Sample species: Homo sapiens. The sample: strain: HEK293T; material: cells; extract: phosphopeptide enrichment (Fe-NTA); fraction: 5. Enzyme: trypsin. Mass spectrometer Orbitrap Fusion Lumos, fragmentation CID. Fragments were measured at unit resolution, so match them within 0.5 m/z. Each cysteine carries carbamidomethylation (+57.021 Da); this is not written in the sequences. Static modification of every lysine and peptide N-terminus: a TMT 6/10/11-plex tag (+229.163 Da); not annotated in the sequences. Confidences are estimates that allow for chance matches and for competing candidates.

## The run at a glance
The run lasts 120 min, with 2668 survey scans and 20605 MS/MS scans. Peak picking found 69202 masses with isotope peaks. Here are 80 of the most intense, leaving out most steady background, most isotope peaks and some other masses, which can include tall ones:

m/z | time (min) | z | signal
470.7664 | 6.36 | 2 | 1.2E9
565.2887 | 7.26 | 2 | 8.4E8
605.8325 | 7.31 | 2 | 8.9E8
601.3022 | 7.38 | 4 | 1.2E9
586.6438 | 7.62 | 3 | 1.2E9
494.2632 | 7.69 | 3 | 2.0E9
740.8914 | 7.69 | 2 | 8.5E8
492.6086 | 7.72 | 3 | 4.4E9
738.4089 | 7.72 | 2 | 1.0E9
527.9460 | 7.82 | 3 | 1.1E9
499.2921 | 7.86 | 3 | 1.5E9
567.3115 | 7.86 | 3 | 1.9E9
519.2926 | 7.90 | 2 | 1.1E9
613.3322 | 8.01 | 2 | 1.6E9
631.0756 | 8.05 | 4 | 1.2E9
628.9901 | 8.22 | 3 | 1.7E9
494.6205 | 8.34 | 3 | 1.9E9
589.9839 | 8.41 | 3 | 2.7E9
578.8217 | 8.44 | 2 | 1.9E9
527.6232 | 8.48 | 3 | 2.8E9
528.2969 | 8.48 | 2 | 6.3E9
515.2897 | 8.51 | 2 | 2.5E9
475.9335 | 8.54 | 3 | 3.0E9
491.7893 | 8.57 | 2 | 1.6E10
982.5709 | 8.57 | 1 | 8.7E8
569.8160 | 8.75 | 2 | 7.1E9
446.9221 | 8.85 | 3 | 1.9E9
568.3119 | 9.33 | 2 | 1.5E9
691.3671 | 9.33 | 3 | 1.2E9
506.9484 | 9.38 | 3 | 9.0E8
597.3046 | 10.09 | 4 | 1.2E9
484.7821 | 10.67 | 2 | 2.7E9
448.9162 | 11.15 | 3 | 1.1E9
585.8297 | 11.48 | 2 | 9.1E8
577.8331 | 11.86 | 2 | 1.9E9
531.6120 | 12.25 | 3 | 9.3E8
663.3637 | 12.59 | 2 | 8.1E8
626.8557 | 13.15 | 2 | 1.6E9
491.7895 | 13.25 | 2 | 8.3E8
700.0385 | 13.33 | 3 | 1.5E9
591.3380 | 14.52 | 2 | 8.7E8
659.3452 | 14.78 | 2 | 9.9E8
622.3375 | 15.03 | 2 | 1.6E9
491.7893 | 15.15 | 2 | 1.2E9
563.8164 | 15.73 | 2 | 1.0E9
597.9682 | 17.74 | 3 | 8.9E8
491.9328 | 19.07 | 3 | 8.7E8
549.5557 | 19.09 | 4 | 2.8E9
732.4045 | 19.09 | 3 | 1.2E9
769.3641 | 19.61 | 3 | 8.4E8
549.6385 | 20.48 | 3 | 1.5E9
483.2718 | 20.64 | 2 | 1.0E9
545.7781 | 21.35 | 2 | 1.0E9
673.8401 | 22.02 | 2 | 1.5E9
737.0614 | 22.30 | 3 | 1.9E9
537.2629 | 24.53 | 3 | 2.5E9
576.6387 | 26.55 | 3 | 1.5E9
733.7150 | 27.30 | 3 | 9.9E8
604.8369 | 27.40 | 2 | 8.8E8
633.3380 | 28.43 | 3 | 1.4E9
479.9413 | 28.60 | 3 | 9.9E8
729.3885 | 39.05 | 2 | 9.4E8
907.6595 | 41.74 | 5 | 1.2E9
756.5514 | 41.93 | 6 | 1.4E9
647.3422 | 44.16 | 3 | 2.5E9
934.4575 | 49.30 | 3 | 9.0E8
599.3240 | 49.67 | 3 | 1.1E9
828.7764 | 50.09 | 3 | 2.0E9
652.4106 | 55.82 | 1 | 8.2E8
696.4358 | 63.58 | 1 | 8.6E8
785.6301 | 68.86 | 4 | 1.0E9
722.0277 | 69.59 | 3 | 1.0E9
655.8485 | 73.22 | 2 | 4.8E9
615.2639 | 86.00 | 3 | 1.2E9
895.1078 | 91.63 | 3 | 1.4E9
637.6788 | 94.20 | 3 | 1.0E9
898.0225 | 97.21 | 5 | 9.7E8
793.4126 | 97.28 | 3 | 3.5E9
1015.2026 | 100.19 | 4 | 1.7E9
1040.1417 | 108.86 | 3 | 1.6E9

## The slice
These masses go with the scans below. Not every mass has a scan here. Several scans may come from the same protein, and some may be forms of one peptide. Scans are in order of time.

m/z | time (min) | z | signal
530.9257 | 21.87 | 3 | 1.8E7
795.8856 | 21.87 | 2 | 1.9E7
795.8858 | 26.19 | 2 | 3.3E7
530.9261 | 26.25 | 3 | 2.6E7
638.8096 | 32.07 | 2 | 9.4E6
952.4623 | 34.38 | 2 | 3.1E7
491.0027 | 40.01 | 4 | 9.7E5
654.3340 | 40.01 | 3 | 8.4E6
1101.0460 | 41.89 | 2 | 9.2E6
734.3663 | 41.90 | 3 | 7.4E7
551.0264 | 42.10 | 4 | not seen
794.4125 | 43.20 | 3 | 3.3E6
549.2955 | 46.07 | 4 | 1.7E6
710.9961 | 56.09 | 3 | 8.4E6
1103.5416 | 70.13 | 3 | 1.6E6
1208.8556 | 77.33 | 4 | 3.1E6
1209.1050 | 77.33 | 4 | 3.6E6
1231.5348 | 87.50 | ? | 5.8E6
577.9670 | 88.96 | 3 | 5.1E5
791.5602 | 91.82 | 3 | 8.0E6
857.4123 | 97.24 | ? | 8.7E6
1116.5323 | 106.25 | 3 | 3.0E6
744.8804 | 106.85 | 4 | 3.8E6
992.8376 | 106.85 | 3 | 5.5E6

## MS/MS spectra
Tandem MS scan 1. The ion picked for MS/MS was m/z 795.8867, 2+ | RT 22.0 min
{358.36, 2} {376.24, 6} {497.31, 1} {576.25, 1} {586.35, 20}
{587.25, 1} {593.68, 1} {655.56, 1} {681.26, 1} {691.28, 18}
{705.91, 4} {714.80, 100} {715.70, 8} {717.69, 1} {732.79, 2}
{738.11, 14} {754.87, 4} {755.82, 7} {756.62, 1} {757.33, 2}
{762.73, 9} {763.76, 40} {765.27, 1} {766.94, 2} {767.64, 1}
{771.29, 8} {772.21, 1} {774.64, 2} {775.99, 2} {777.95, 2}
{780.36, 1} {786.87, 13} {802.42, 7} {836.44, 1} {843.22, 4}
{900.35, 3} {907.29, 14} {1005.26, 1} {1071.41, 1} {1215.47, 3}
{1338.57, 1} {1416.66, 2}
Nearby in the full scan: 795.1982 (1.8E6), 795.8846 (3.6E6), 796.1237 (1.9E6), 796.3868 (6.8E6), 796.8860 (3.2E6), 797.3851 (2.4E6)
Putative IDs:
  QSMDM[+15.9949]S[+79.9663]PIK (0.99)
Fragment annotation:
| m/z | ion |
|---|---|
| 376.24 | y1 |
| 576.25 | b3 |
| 586.35 | y3 |
| 587.25 | y3 M+1 |
| 691.28 | b4 |
| 786.87 | parent-H2O^2 |
| 802.42 | y5-H3PO4 |
| 900.35 | y5 |
| 907.29 | b6-H3PO4 |

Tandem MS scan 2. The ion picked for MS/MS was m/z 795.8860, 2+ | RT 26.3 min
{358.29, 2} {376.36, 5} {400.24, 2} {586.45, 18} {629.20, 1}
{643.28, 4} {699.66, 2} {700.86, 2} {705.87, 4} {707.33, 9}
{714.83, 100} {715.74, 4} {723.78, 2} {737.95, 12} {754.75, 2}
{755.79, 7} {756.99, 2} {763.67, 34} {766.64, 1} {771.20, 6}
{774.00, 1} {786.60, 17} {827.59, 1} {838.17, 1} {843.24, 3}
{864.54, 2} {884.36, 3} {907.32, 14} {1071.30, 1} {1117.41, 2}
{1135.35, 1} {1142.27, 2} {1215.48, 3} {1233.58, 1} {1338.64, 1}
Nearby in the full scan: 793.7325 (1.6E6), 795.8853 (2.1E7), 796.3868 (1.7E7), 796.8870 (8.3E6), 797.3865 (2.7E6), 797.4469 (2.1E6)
Putative IDs:
  QSM[+15.9949]DMS[+79.9663]PIK (0.99)
Fragment annotation:
| m/z | ion |
|---|---|
| 376.36 | y1 |
| 586.45 | y3 |
| 707.33 | b4 |
| 884.36 | y5 |
| 907.32 | b6-H3PO4 |
| 1215.48 | b8 |

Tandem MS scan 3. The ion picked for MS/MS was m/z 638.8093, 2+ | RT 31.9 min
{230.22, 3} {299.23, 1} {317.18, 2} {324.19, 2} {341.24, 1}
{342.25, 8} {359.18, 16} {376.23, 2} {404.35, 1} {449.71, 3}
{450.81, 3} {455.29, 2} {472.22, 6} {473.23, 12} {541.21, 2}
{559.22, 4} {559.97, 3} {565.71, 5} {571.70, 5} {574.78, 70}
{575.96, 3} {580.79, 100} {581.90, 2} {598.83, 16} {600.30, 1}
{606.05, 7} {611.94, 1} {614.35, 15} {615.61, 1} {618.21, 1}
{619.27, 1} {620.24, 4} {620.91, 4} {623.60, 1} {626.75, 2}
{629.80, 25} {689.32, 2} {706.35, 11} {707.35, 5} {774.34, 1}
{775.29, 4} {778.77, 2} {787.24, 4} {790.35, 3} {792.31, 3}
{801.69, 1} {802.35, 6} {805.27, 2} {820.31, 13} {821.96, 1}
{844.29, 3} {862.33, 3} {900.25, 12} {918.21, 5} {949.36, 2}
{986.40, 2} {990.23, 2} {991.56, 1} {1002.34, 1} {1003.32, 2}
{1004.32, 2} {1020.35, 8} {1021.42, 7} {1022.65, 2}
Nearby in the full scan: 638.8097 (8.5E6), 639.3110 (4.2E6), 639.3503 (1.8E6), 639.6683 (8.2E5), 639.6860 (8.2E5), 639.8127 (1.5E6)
Putative IDs:
  SSS[+79.9663]FSLPSR (0.95)
Fragment annotation:
| m/z | ion |
|---|---|
| 317.18 | b1 |
| 342.25 | y3-NH3 |
| 359.18 | y3 |
| 472.22 | y4 |
| 473.23 | b3-H3PO4 |
| 559.22 | y5 |
| 620.24 | b4-H3PO4 |
| 629.80 | parent-H2O^2 |
| 689.32 | y6-NH3 |
| 706.35 | y6 |
| 707.35 | b5-H3PO4 |
| 775.29 | y7-H3PO4 |
| 787.24 | b5-H2O |
| 805.27 | b5 |
| 820.31 | b6-H3PO4 |
| 862.33 | y8-H3PO4 |
| 900.25 | b6-H2O |

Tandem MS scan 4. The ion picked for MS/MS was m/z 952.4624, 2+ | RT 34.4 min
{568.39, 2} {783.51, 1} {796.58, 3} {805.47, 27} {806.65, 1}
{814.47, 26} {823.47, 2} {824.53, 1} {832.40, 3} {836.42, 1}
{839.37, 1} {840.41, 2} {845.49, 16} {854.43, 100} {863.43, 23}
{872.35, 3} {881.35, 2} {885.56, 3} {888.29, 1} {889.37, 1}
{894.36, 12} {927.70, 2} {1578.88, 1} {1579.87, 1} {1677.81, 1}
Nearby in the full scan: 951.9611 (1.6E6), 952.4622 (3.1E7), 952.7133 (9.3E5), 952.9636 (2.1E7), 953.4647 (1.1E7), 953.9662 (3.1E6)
Putative IDs:
  RLS[+79.9663]S[+79.9663]LRASTS[+79.9663]K (0.10)
  RLS[+79.9663]SLRAS[+79.9663]TS[+79.9663]K (0.10)
  RLS[+79.9663]S[+79.9663]LRAS[+79.9663]TSK (0.10)
  RLSS[+79.9663]LRAS[+79.9663]TS[+79.9663]K (0.05)
Localization is not certain.
Fragment annotation, assuming the first:
| m/z | ion |
|---|---|
| 568.39 | b3-H3PO4 |
| 805.47 | a4 |

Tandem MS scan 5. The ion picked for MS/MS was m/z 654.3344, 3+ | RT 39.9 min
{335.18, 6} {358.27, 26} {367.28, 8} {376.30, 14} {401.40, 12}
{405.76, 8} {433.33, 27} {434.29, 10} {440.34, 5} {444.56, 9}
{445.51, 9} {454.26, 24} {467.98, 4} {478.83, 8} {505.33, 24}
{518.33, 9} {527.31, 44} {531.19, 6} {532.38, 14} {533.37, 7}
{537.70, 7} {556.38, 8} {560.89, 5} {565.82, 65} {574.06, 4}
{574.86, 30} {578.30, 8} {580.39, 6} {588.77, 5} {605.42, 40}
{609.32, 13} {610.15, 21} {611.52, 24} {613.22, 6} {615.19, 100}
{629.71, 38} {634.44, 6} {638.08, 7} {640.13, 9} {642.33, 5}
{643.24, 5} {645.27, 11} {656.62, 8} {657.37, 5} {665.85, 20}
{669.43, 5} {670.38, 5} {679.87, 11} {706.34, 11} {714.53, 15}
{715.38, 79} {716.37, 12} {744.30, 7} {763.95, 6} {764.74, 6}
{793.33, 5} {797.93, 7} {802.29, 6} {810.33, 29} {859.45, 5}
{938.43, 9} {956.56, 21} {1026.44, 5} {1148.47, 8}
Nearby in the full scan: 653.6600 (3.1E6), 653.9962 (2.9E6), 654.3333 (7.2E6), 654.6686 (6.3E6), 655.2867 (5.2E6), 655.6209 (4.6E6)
Putative IDs:
  HPNYS[+79.9663]PPGSPIEK (0.99)
Fragment annotation:
| m/z | ion |
|---|---|
| 358.27 | y1-H2O or y4^2 |
| 367.28 | b1 |
| 376.30 | y1 |
| 405.76 | b5-H3PO4^2 |
| 454.26 | b6-H3PO4^2 |
| 478.83 | y7^2 |
| 505.33 | y2 |
| 518.33 | y8-H2O^2 |
| 527.31 | y8^2 |
| 531.19 | b8-H3PO4^2 |
| 574.86 | b9-H3PO4^2 |
| 578.30 | b3 |
| 580.39 | b8^2 |
| 615.19 | b9-H2O^2 or b9-NH3^2 |
| 679.87 | b11-H3PO4^2 |
| 715.38 | y4 |
| 716.37 | y4 M+1 |
| 744.30 | b12-H3PO4^2 |
| 793.33 | b12^2 |
| 797.93 | y12^2 |
| 810.33 | b5-H3PO4 |
| 859.45 | y6 |
| 956.56 | y7 |
| 1148.47 | b9-H3PO4 |

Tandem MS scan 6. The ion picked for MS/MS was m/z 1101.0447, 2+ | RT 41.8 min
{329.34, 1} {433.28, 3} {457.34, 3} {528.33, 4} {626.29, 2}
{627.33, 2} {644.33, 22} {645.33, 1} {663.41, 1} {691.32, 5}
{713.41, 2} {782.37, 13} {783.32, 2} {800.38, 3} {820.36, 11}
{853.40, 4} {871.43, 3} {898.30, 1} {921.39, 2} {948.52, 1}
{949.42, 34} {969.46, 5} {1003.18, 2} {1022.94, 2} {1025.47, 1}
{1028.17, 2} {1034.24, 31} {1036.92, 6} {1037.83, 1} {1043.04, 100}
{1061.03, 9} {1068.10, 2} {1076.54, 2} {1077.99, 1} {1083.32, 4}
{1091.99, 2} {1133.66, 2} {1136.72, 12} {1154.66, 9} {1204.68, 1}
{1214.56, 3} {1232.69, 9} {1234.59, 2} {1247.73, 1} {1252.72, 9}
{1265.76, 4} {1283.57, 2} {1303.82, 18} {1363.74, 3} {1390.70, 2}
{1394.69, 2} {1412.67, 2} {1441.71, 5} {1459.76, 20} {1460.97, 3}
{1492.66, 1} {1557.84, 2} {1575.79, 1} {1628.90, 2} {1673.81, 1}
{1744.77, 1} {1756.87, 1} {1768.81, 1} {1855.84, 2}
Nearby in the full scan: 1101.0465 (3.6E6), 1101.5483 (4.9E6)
Putative IDs:
  VQAYEEPSVASS[+79.9663]PNGK (0.98)
Fragment annotation:
| m/z | ion |
|---|---|
| 433.28 | y2 |
| 457.34 | b2 |
| 528.33 | b3 |
| 644.33 | y4 |
| 645.33 | y4 M+1 |
| 713.41 | y5-H3PO4 |
| 800.38 | y6-H3PO4 |
| 820.36 | b5 |
| 871.43 | y7-H3PO4 |
| 949.42 | b6 |
| 969.46 | y7 |
| 1091.99 | parent-H2O^2 |
| 1133.66 | b8 |
| 1154.66 | y10-H3PO4 |
| 1214.56 | b9-H2O |
| 1232.69 | b9 |
| 1234.59 | y10-H2O |
| 1252.72 | y10 |
| 1303.82 | b10 |
| 1363.74 | y11-H2O |
| 1390.70 | b11 |
| 1412.67 | y12-H3PO4 |
| 1459.76 | b12-H3PO4 |
| 1557.84 | b12 |
| 1575.79 | y13-H3PO4 |
| 1768.81 | b14 |

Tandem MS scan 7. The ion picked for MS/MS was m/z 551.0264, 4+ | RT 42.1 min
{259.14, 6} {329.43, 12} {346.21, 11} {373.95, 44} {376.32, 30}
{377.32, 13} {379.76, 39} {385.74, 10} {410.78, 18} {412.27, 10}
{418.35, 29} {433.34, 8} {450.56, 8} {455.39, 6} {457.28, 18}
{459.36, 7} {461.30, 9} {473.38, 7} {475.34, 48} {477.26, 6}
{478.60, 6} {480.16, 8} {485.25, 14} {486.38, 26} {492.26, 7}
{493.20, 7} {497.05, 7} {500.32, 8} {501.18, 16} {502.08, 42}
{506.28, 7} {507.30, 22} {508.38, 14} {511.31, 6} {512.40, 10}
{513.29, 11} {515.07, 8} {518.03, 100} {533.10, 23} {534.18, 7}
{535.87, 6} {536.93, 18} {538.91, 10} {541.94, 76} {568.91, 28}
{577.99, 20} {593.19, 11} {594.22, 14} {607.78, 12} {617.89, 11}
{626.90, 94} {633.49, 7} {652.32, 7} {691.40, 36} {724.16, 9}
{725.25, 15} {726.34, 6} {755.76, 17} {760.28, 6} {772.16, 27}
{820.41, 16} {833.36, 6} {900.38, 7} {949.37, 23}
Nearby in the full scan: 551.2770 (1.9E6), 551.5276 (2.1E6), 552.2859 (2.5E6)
The same neutral mass as scan 6, at another charge and at about the same time. Shared peaks include scan 6's b2, b5, b6 and y2.
Putative IDs:
  VQAYEEPSVASS[+79.9663]PNGK (0.80)
  VQAYEEPSVAS[+79.9663]SPNGK (0.15)
Localization is not certain.
Fragment annotation, assuming the first:
| m/z | ion |
|---|---|
| 376.32 | y1 |
| 433.34 | y2 |
| 457.28 | b2 |
| 475.34 | b6^2 |
| 485.25 | y7^2 |
| 500.32 | a3 |
| 511.31 | b3-NH3 |
| 607.78 | b9-H2O^2 |
| 626.90 | y10^2 |
| 652.32 | b10^2 |
| 691.40 | b4 or y11^2 |
| 755.76 | y12^2 |
| 820.41 | b5 |
| 949.37 | b6 |

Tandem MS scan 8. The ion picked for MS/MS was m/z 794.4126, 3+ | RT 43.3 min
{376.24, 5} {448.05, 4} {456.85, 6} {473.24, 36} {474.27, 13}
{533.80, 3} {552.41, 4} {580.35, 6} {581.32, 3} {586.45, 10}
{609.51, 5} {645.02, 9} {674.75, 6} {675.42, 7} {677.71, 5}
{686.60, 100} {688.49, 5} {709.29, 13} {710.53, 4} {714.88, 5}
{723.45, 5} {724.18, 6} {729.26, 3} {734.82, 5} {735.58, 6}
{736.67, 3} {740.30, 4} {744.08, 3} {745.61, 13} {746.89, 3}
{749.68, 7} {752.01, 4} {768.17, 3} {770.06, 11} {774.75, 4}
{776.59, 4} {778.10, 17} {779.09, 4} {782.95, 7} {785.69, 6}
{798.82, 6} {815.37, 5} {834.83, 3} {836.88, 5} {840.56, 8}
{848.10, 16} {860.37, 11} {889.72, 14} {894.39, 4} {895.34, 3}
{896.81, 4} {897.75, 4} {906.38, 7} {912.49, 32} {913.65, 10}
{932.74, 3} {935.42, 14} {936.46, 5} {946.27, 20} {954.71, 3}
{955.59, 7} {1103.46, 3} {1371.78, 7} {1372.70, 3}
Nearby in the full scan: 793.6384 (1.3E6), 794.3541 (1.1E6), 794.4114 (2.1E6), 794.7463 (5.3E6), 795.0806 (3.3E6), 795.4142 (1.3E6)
Putative IDs:
  VNHEPEPAGGAT[+79.9663]PGATLPK (0.99)
Fragment annotation:
| m/z | ion |
|---|---|
| 376.24 | y1 |
| 473.24 | y2 |
| 474.27 | y2 M+1 |
| 533.80 | y9-H3PO4^2 |
| 580.35 | b3 |
| 586.45 | y3 |
| 645.02 | b11^2 |
| 686.60 | b12-H3PO4^2 |
| 709.29 | b4 |
| 734.82 | b13-H3PO4^2 |
| 798.82 | b15-H3PO4^2 |
| 815.37 | y6 |
| 836.88 | y15^2 |
| 848.10 | b15^2 |
| 889.72 | b16-H2O^2 or b16-NH3^2 |
| 906.38 | b17-H3PO4^2 |
| 912.49 | y7 |
| 913.65 | y7 M+1 |
| 935.42 | b6 |
| 936.46 | b6 M+1 |
| 946.27 | b17-H2O^2 or b17-NH3^2 |
| 1103.46 | b8 |

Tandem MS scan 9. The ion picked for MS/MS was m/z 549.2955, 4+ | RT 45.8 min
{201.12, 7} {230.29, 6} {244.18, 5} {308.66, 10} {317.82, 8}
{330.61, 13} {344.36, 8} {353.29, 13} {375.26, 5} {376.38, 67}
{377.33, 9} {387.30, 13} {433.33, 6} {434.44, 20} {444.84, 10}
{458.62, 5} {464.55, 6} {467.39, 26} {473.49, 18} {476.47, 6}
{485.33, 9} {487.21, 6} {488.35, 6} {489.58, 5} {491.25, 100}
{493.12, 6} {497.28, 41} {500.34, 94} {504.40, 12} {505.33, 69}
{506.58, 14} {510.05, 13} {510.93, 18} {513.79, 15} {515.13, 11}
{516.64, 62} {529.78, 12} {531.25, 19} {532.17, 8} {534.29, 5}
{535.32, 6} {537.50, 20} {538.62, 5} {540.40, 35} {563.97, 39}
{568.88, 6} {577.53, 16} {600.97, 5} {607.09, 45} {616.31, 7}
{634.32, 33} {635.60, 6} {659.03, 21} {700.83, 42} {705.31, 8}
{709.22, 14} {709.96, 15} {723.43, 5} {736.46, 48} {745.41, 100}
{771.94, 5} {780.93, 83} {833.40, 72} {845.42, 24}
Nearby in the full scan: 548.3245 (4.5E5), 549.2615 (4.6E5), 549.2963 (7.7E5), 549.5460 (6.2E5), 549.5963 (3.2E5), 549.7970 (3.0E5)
Putative IDs:
  KGSITEY[+79.9663]TAAEEK (0.60)
  KGS[+79.9663]ITEYTAAEEK (0.15)
  KGSIT[+79.9663]EYTAAEEK (0.10)
  KGSITEYT[+79.9663]AAEEK (0.10)
Localization is not certain.
Fragment annotation, assuming the first:
| m/z | ion |
|---|---|
| 317.82 | y3^2 |
| 353.29 | y4^2 |
| 376.38 | y1 |
| 377.33 | y1 M+1 |
| 473.49 | b5^2 |
| 505.33 | y2 |
| 634.32 | y3 |
| 705.31 | y4 |
| 709.96 | b8^2 |
| 745.41 | b9^2 |
| 780.93 | b10^2 |
| 845.42 | b11^2 |

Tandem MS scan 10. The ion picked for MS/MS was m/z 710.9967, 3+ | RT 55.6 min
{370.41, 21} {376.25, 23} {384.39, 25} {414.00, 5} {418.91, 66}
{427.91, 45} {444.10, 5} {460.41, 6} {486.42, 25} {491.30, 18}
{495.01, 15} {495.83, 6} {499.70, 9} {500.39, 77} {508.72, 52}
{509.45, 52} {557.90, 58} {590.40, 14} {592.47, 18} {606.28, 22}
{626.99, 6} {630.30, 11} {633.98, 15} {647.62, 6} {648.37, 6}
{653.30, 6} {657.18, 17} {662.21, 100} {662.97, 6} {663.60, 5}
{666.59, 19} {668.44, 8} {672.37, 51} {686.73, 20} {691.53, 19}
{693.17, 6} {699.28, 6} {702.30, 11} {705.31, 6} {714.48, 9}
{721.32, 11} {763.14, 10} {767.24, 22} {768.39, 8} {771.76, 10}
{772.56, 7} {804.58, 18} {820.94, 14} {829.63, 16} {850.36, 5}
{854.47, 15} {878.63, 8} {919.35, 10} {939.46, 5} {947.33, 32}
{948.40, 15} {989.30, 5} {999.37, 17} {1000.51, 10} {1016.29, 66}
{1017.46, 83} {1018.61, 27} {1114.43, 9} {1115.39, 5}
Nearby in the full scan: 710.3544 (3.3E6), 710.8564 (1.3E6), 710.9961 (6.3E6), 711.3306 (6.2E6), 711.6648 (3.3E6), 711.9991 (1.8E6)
Putative IDs:
  LTWHSYPS[+79.9663]EDDDK (0.98)
Fragment annotation:
| m/z | ion |
|---|---|
| 376.25 | y1 |
| 384.39 | b4^2 |
| 427.91 | b5^2 |
| 460.41 | y6-H3PO4^2 |
| 491.30 | y2 |
| 500.39 | b6-H2O^2 or y6-H2O^2 |
| 509.45 | b6^2 or y6^2 |
| 557.90 | b7^2 or y7^2 |
| 590.40 | y8-H3PO4^2 |
| 592.47 | b8-H3PO4^2 |
| 606.28 | y3 |
| 630.30 | b3 |
| 633.98 | y9-H3PO4^2 |
| 702.30 | y10-H3PO4^2 |
| 714.48 | b10-H3PO4^2 |
| 721.32 | y4 |
| 771.76 | b11-H3PO4^2 |
| 820.94 | b11^2 |
| 829.63 | b12-H3PO4^2 |
| 850.36 | y5 |
| 854.47 | b5 |
| 878.63 | b12^2 |
| 919.35 | y6-H3PO4 |
| 1017.46 | b6 or y6 |
| 1114.43 | y7 |
| 1115.39 | y7 M+1 |

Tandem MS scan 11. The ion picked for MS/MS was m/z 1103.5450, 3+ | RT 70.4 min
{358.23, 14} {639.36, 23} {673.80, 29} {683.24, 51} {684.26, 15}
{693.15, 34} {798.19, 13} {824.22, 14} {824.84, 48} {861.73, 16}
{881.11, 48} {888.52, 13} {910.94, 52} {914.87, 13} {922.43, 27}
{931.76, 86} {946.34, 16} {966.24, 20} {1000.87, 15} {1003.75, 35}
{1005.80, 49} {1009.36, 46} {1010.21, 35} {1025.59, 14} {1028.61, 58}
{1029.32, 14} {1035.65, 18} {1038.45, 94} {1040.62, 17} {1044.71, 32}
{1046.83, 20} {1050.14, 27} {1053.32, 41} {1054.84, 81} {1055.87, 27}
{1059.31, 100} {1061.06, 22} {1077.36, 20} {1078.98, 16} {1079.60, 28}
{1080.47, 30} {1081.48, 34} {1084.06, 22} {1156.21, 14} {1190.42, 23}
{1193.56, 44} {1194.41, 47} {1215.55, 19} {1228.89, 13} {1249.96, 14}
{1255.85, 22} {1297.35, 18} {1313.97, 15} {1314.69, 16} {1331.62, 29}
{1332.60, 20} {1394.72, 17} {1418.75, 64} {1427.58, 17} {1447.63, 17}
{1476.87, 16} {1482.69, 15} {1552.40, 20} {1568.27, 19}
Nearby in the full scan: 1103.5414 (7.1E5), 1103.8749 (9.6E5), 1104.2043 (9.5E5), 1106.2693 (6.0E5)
Putative IDs:
  QPPGTQQSHSSPGEITSS[+79.9663]PQGLDNPALLR (0.65)
  QPPGTQQSHSSPGEITS[+79.9663]SPQGLDNPALLR (0.10)
  QPPGTQQSHSSPGEIT[+79.9663]SSPQGLDNPALLR (0.05)
  QPPGTQQSHSS[+79.9663]PGEITSSPQGLDNPALLR (0.05)
Localization is not certain.
Fragment annotation, assuming the first:
| m/z | ion |
|---|---|
| 358.23 | b1 |
| 639.36 | b10^2 |
| 683.24 | y6 |
| 684.26 | y6 M+1 |
| 798.19 | y7 |
| 824.84 | b14^2 |
| 881.11 | b15^2 |
| 922.43 | b16-H2O^2 |
| 931.76 | b16^2 |
| 1009.36 | b18-H3PO4^2 |
| 1053.32 | b8 |
| 1190.42 | b9 |
| 1193.56 | y11 |
| 1255.85 | b22^2 |
| 1313.97 | b23^2 |
| 1418.75 | b25^2 or y27-H2O^2 |
| 1427.58 | y27^2 |
| 1447.63 | y13 |

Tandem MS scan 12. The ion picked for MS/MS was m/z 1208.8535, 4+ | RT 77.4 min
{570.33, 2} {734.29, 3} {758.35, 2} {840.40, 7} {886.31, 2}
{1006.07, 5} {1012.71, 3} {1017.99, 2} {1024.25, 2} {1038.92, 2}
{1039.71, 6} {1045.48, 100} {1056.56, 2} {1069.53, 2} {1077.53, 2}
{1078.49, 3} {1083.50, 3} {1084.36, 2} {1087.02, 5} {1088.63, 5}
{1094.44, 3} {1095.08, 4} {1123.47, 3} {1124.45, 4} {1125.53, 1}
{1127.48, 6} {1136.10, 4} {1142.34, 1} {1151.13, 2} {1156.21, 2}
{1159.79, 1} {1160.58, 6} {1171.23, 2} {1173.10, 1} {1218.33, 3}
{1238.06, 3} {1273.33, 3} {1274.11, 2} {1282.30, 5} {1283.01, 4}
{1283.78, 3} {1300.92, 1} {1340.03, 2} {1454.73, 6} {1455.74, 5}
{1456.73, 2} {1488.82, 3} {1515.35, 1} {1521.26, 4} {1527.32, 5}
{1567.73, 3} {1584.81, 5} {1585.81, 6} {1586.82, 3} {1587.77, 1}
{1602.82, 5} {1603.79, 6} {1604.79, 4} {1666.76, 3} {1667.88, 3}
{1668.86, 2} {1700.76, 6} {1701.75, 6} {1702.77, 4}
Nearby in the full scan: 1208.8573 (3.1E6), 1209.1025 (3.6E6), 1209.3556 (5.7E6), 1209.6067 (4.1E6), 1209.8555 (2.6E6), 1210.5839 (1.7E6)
Putative IDs:
  SGSALLQS[+79.9663]QSSTEDPKDEPAELKPDSEDLSSQSSASK (0.40)
  SGSALLQSQS[+79.9663]STEDPKDEPAELKPDSEDLSSQSSASK (0.25)
  SGSALLQSQSS[+79.9663]TEDPKDEPAELKPDSEDLSSQSSASK (0.25)
  SGSALLQSQSST[+79.9663]EDPKDEPAELKPDSEDLSSQSSASK (0.05)
Localization is not certain.
Fragment annotation, assuming the first:
| m/z | ion |
|---|---|
| 1282.30 | y20^2 |
| 1454.73 | y12 |
| 1455.74 | y12 M+1 |
| 1567.73 | b13-H2O |
| 1585.81 | b13 |
| 1586.82 | b13 M+1 |
| 1602.82 | b14-H3PO4 |
| 1666.76 | y14 |
| 1667.88 | y14 M+1 |
| 1700.76 | b14 |
| 1701.75 | b14 M+1 |

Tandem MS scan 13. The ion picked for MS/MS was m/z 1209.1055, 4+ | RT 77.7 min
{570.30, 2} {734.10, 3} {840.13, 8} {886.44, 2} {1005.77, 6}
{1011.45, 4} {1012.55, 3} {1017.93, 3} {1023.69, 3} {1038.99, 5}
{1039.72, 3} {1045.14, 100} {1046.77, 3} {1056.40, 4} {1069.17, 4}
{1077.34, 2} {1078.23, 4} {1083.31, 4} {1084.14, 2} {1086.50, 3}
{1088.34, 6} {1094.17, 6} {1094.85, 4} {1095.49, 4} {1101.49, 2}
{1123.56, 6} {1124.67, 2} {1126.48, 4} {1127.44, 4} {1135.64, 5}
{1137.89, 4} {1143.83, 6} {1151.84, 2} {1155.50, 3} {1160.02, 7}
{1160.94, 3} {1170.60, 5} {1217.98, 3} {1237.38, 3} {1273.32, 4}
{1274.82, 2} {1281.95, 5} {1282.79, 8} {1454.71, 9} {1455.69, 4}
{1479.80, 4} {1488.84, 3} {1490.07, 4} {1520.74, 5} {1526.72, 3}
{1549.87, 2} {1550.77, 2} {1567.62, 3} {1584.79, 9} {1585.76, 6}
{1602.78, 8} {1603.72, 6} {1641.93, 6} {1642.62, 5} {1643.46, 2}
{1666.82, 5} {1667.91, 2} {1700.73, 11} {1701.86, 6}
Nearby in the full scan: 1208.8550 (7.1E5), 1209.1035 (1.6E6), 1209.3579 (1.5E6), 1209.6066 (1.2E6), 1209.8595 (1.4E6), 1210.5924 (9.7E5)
Putative IDs:
  SGSALLQSQS[+79.9663]STEDPKDEPAELKPDSEDLSSQSSASK as its M+1 isotope (0.35)
  SGSALLQSQSS[+79.9663]TEDPKDEPAELKPDSEDLSSQSSASK as its M+1 isotope (0.25)
  SGSALLQS[+79.9663]QSSTEDPKDEPAELKPDSEDLSSQSSASK as its M+1 isotope (0.15)
  SGSALLQSQSST[+79.9663]EDPKDEPAELKPDSEDLSSQSSASK as its M+1 isotope (0.05)
Localization is not certain.
Fragment annotation, assuming the first:
| m/z | ion |
|---|---|
| 886.44 | b7 |
| 1045.14 | y23^3 |
| 1086.50 | b17-H3PO4^2 |
| 1101.49 | b9 |
| 1170.60 | b10-H3PO4 |
| 1454.71 | y12 |
| 1455.69 | y12 M+1 |
| 1602.78 | b14-H3PO4 |
| 1603.72 | b14-H3PO4 M+1 |
| 1666.82 | y14 |
| 1667.91 | y14 M+1 |
| 1700.73 | b14 |
| 1701.86 | b14 M+1 |

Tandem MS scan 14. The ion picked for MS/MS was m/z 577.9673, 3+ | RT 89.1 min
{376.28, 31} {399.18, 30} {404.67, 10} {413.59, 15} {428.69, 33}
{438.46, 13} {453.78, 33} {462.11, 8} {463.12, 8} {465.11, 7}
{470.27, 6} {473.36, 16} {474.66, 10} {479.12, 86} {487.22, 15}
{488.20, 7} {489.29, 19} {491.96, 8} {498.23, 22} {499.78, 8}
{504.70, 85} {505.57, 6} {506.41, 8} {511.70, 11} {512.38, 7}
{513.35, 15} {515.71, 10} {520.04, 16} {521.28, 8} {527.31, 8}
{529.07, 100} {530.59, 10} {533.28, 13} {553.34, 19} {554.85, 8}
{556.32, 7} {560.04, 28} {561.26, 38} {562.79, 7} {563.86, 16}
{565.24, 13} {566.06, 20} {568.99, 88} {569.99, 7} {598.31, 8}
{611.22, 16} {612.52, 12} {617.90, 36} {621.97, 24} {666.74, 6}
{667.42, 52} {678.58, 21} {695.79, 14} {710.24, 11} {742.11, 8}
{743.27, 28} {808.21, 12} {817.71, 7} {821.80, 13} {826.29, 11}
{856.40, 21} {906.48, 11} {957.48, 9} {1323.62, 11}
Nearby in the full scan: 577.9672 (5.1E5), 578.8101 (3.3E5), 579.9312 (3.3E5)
Putative IDs:
  ASLS[+79.9663]SAPVVLVGDHA (0.45)
  AS[+79.9663]LSSAPVVLVGDHA (0.40)
  ASLSS[+79.9663]APVVLVGDHA (0.15)
Localization is not certain.
Fragment annotation, assuming the first:
| m/z | ion |
|---|---|
| 399.18 | y4 |
| 453.78 | y9^2 |
| 462.11 | b7^2 |
| 463.12 | b8-H3PO4^2 |
| 473.36 | a3 |
| 489.29 | y10^2 |
| 498.23 | y5 |
| 511.70 | b8^2 |
| 533.28 | y11^2 |
| 561.26 | b9^2 |
| 568.99 | b10-H3PO4^2 |
| 611.22 | y6 |
| 617.90 | b10^2 |
| 667.42 | b11^2 |
| 695.79 | b12^2 |
| 710.24 | y7 |
| 821.80 | b14^2 |
| 826.29 | b6 |
| 906.48 | y9 |

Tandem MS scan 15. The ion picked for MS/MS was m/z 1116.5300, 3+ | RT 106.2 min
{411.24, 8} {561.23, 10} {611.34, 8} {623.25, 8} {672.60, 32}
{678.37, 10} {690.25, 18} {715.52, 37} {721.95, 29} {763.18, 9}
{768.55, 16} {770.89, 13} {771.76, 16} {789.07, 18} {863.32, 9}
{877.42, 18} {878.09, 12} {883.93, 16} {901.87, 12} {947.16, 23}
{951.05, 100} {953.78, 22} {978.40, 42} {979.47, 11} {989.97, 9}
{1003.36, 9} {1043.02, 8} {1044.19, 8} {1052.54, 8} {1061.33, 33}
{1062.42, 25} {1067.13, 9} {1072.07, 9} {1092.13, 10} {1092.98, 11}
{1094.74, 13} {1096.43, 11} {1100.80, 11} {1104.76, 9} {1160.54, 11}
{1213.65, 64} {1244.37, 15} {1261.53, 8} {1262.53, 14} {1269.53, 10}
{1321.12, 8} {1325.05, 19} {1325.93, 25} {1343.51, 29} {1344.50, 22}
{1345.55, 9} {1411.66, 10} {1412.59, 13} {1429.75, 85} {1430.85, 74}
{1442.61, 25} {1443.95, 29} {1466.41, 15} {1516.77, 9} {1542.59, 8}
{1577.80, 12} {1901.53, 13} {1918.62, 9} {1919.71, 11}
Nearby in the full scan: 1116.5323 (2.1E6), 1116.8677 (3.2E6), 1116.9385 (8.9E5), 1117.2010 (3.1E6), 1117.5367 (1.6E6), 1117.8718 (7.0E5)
Putative IDs:
  S[+79.9663]PSQSS[+79.9663]LPAVVVETFPATVNGTVEGGSGAGR (0.40)
  S[+79.9663]PSQS[+79.9663]SLPAVVVETFPATVNGTVEGGSGAGR (0.30)
  SPSQS[+79.9663]S[+79.9663]LPAVVVETFPATVNGTVEGGSGAGR (0.05)
  SPS[+79.9663]QSS[+79.9663]LPAVVVETFPATVNGTVEGGSGAGR (0.05)
Localization is not certain.
Fragment annotation, assuming the first:
| m/z | ion |
|---|---|
| 561.23 | y7 |
| 611.34 | b4-H3PO4 |
| 690.25 | y8 |
| 715.52 | y16^2 |
| 789.07 | y17^2 or y9 |
| 947.16 | y11 |
| 951.05 | b15-H2O^2 |
| 953.78 | y20^2 |
| 978.40 | b7-H3PO4 |
| 979.47 | b7-H3PO4 M+1 |
| 1003.36 | y21^2 |
| 1052.54 | y22^2 |
| 1061.33 | y12 |
| 1062.42 | y12 M+1 |
| 1094.74 | b18^2 |
| 1160.54 | y13 |
| 1244.37 | b9 |
| 1261.53 | y14 |
| 1343.51 | b10 |
| 1344.50 | b10 M+1 |
| 1412.59 | y16-NH3 |
| 1429.75 | y16 |
| 1430.85 | y16 M+1 |
| 1442.61 | b11 |
| 1918.62 | b15 |
| 1919.71 | b15 M+1 |

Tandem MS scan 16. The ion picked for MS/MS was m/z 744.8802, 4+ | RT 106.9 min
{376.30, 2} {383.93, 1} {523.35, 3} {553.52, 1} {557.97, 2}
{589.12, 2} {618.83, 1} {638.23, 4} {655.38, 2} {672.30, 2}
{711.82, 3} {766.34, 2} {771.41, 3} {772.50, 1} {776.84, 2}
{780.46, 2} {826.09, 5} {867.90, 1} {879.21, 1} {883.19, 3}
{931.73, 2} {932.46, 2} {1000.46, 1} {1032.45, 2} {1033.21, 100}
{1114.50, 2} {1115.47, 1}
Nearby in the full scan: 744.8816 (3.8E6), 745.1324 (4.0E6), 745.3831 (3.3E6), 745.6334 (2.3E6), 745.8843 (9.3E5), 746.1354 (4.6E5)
Putative IDs:
  TDLLVNDNPDPAPLS[+79.9663]PELQDFK (0.99)
Fragment annotation:
| m/z | ion |
|---|---|
| 376.30 | y1 |
| 523.35 | y2 |
| 638.23 | y3 |
| 672.30 | b4 |
| 766.34 | y4 |
| 771.41 | b5 |
| 772.50 | b5 M+1 |
| 826.09 | y12^2 |
| 1114.50 | b8 |
| 1115.47 | b8 M+1 |

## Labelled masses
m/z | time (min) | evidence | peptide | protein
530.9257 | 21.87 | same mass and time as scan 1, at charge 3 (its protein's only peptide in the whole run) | QSMDM[+15.9949]S[+79.9663]PIK | DHX8 (rests on one peptide)
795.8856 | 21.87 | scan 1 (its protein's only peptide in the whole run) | QSMDM[+15.9949]S[+79.9663]PIK | DHX8 (rests on one peptide)
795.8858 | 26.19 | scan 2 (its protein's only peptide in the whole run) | QSM[+15.9949]DMS[+79.9663]PIK | DHX8 (rests on one peptide)
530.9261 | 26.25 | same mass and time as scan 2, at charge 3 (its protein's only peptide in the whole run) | QSM[+15.9949]DMS[+79.9663]PIK | DHX8 (rests on one peptide)
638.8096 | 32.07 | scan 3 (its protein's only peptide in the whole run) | SSS[+79.9663]FSLPSR | FAM53B (rests on one peptide)
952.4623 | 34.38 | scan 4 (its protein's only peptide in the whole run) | RLS[+79.9663]S[+79.9663]LRASTS[+79.9663]K (only a guess) | RPS6, if the peptide is right (rests on one peptide)
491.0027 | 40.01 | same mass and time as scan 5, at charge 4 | HPNYS[+79.9663]PPGSPIEK | TRPS1
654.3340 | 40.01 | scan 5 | HPNYS[+79.9663]PPGSPIEK | TRPS1
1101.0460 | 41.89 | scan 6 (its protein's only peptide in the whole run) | VQAYEEPSVASS[+79.9663]PNGK | POP1 (rests on one peptide)
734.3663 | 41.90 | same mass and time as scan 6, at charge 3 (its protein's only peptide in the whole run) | VQAYEEPSVASS[+79.9663]PNGK | POP1 (rests on one peptide)
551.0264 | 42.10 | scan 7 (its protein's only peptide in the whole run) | VQAYEEPSVASS[+79.9663]PNGK (site uncertain) | POP1 (rests on one peptide)
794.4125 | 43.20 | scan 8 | VNHEPEPAGGAT[+79.9663]PGATLPK | BIN1 (or a close relative)
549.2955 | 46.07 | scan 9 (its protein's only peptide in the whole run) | KGSITEY[+79.9663]TAAEEK (site uncertain) | BNIP2 (rests on one peptide)
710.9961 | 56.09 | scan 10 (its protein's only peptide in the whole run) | LTWHSYPS[+79.9663]EDDDK | CBX1 (rests on one peptide)
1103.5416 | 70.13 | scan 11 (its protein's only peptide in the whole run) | QPPGTQQSHSSPGEITSS[+79.9663]PQGLDNPALLR (site uncertain) | DDI2 (rests on one peptide)
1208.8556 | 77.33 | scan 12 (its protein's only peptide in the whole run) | SGSALLQS[+79.9663]QSSTEDPKDEPAELKPDSEDLSSQSSASK (site uncertain) | RNF20 (rests on one peptide)
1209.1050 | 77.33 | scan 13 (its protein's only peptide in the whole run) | SGSALLQSQS[+79.9663]STEDPKDEPAELKPDSEDLSSQSSASK as its M+1 isotope (site uncertain) | RNF20 (rests on one peptide)
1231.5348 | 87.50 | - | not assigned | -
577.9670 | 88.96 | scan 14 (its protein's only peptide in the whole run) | ASLS[+79.9663]SAPVVLVGDHA (site uncertain) | MKNK2 (rests on one peptide)
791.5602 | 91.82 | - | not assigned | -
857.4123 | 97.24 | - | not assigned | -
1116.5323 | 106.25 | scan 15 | S[+79.9663]PSQSS[+79.9663]LPAVVVETFPATVNGTVEGGSGAGR (site uncertain) | BIN1
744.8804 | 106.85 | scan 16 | TDLLVNDNPDPAPLS[+79.9663]PELQDFK | TRPS1
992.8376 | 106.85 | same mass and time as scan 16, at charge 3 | TDLLVNDNPDPAPLS[+79.9663]PELQDFK | TRPS1

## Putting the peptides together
- Scans 5 and 16: 2 peptides of Zinc finger transcription factor Trps1 (TRPS1, Q9UHF7). These scans cover residues 202-223 and 1077-1089 of its 1281 residues.
- Scans 8 and 15: 2 peptides of Isoform BIN1-10-13 of Myc box-dependent-interacting protein 1 (BIN1, O00499-9). These scans cover residues 281-330 of its 409 residues. 1 of the peptides could also come from a close relative.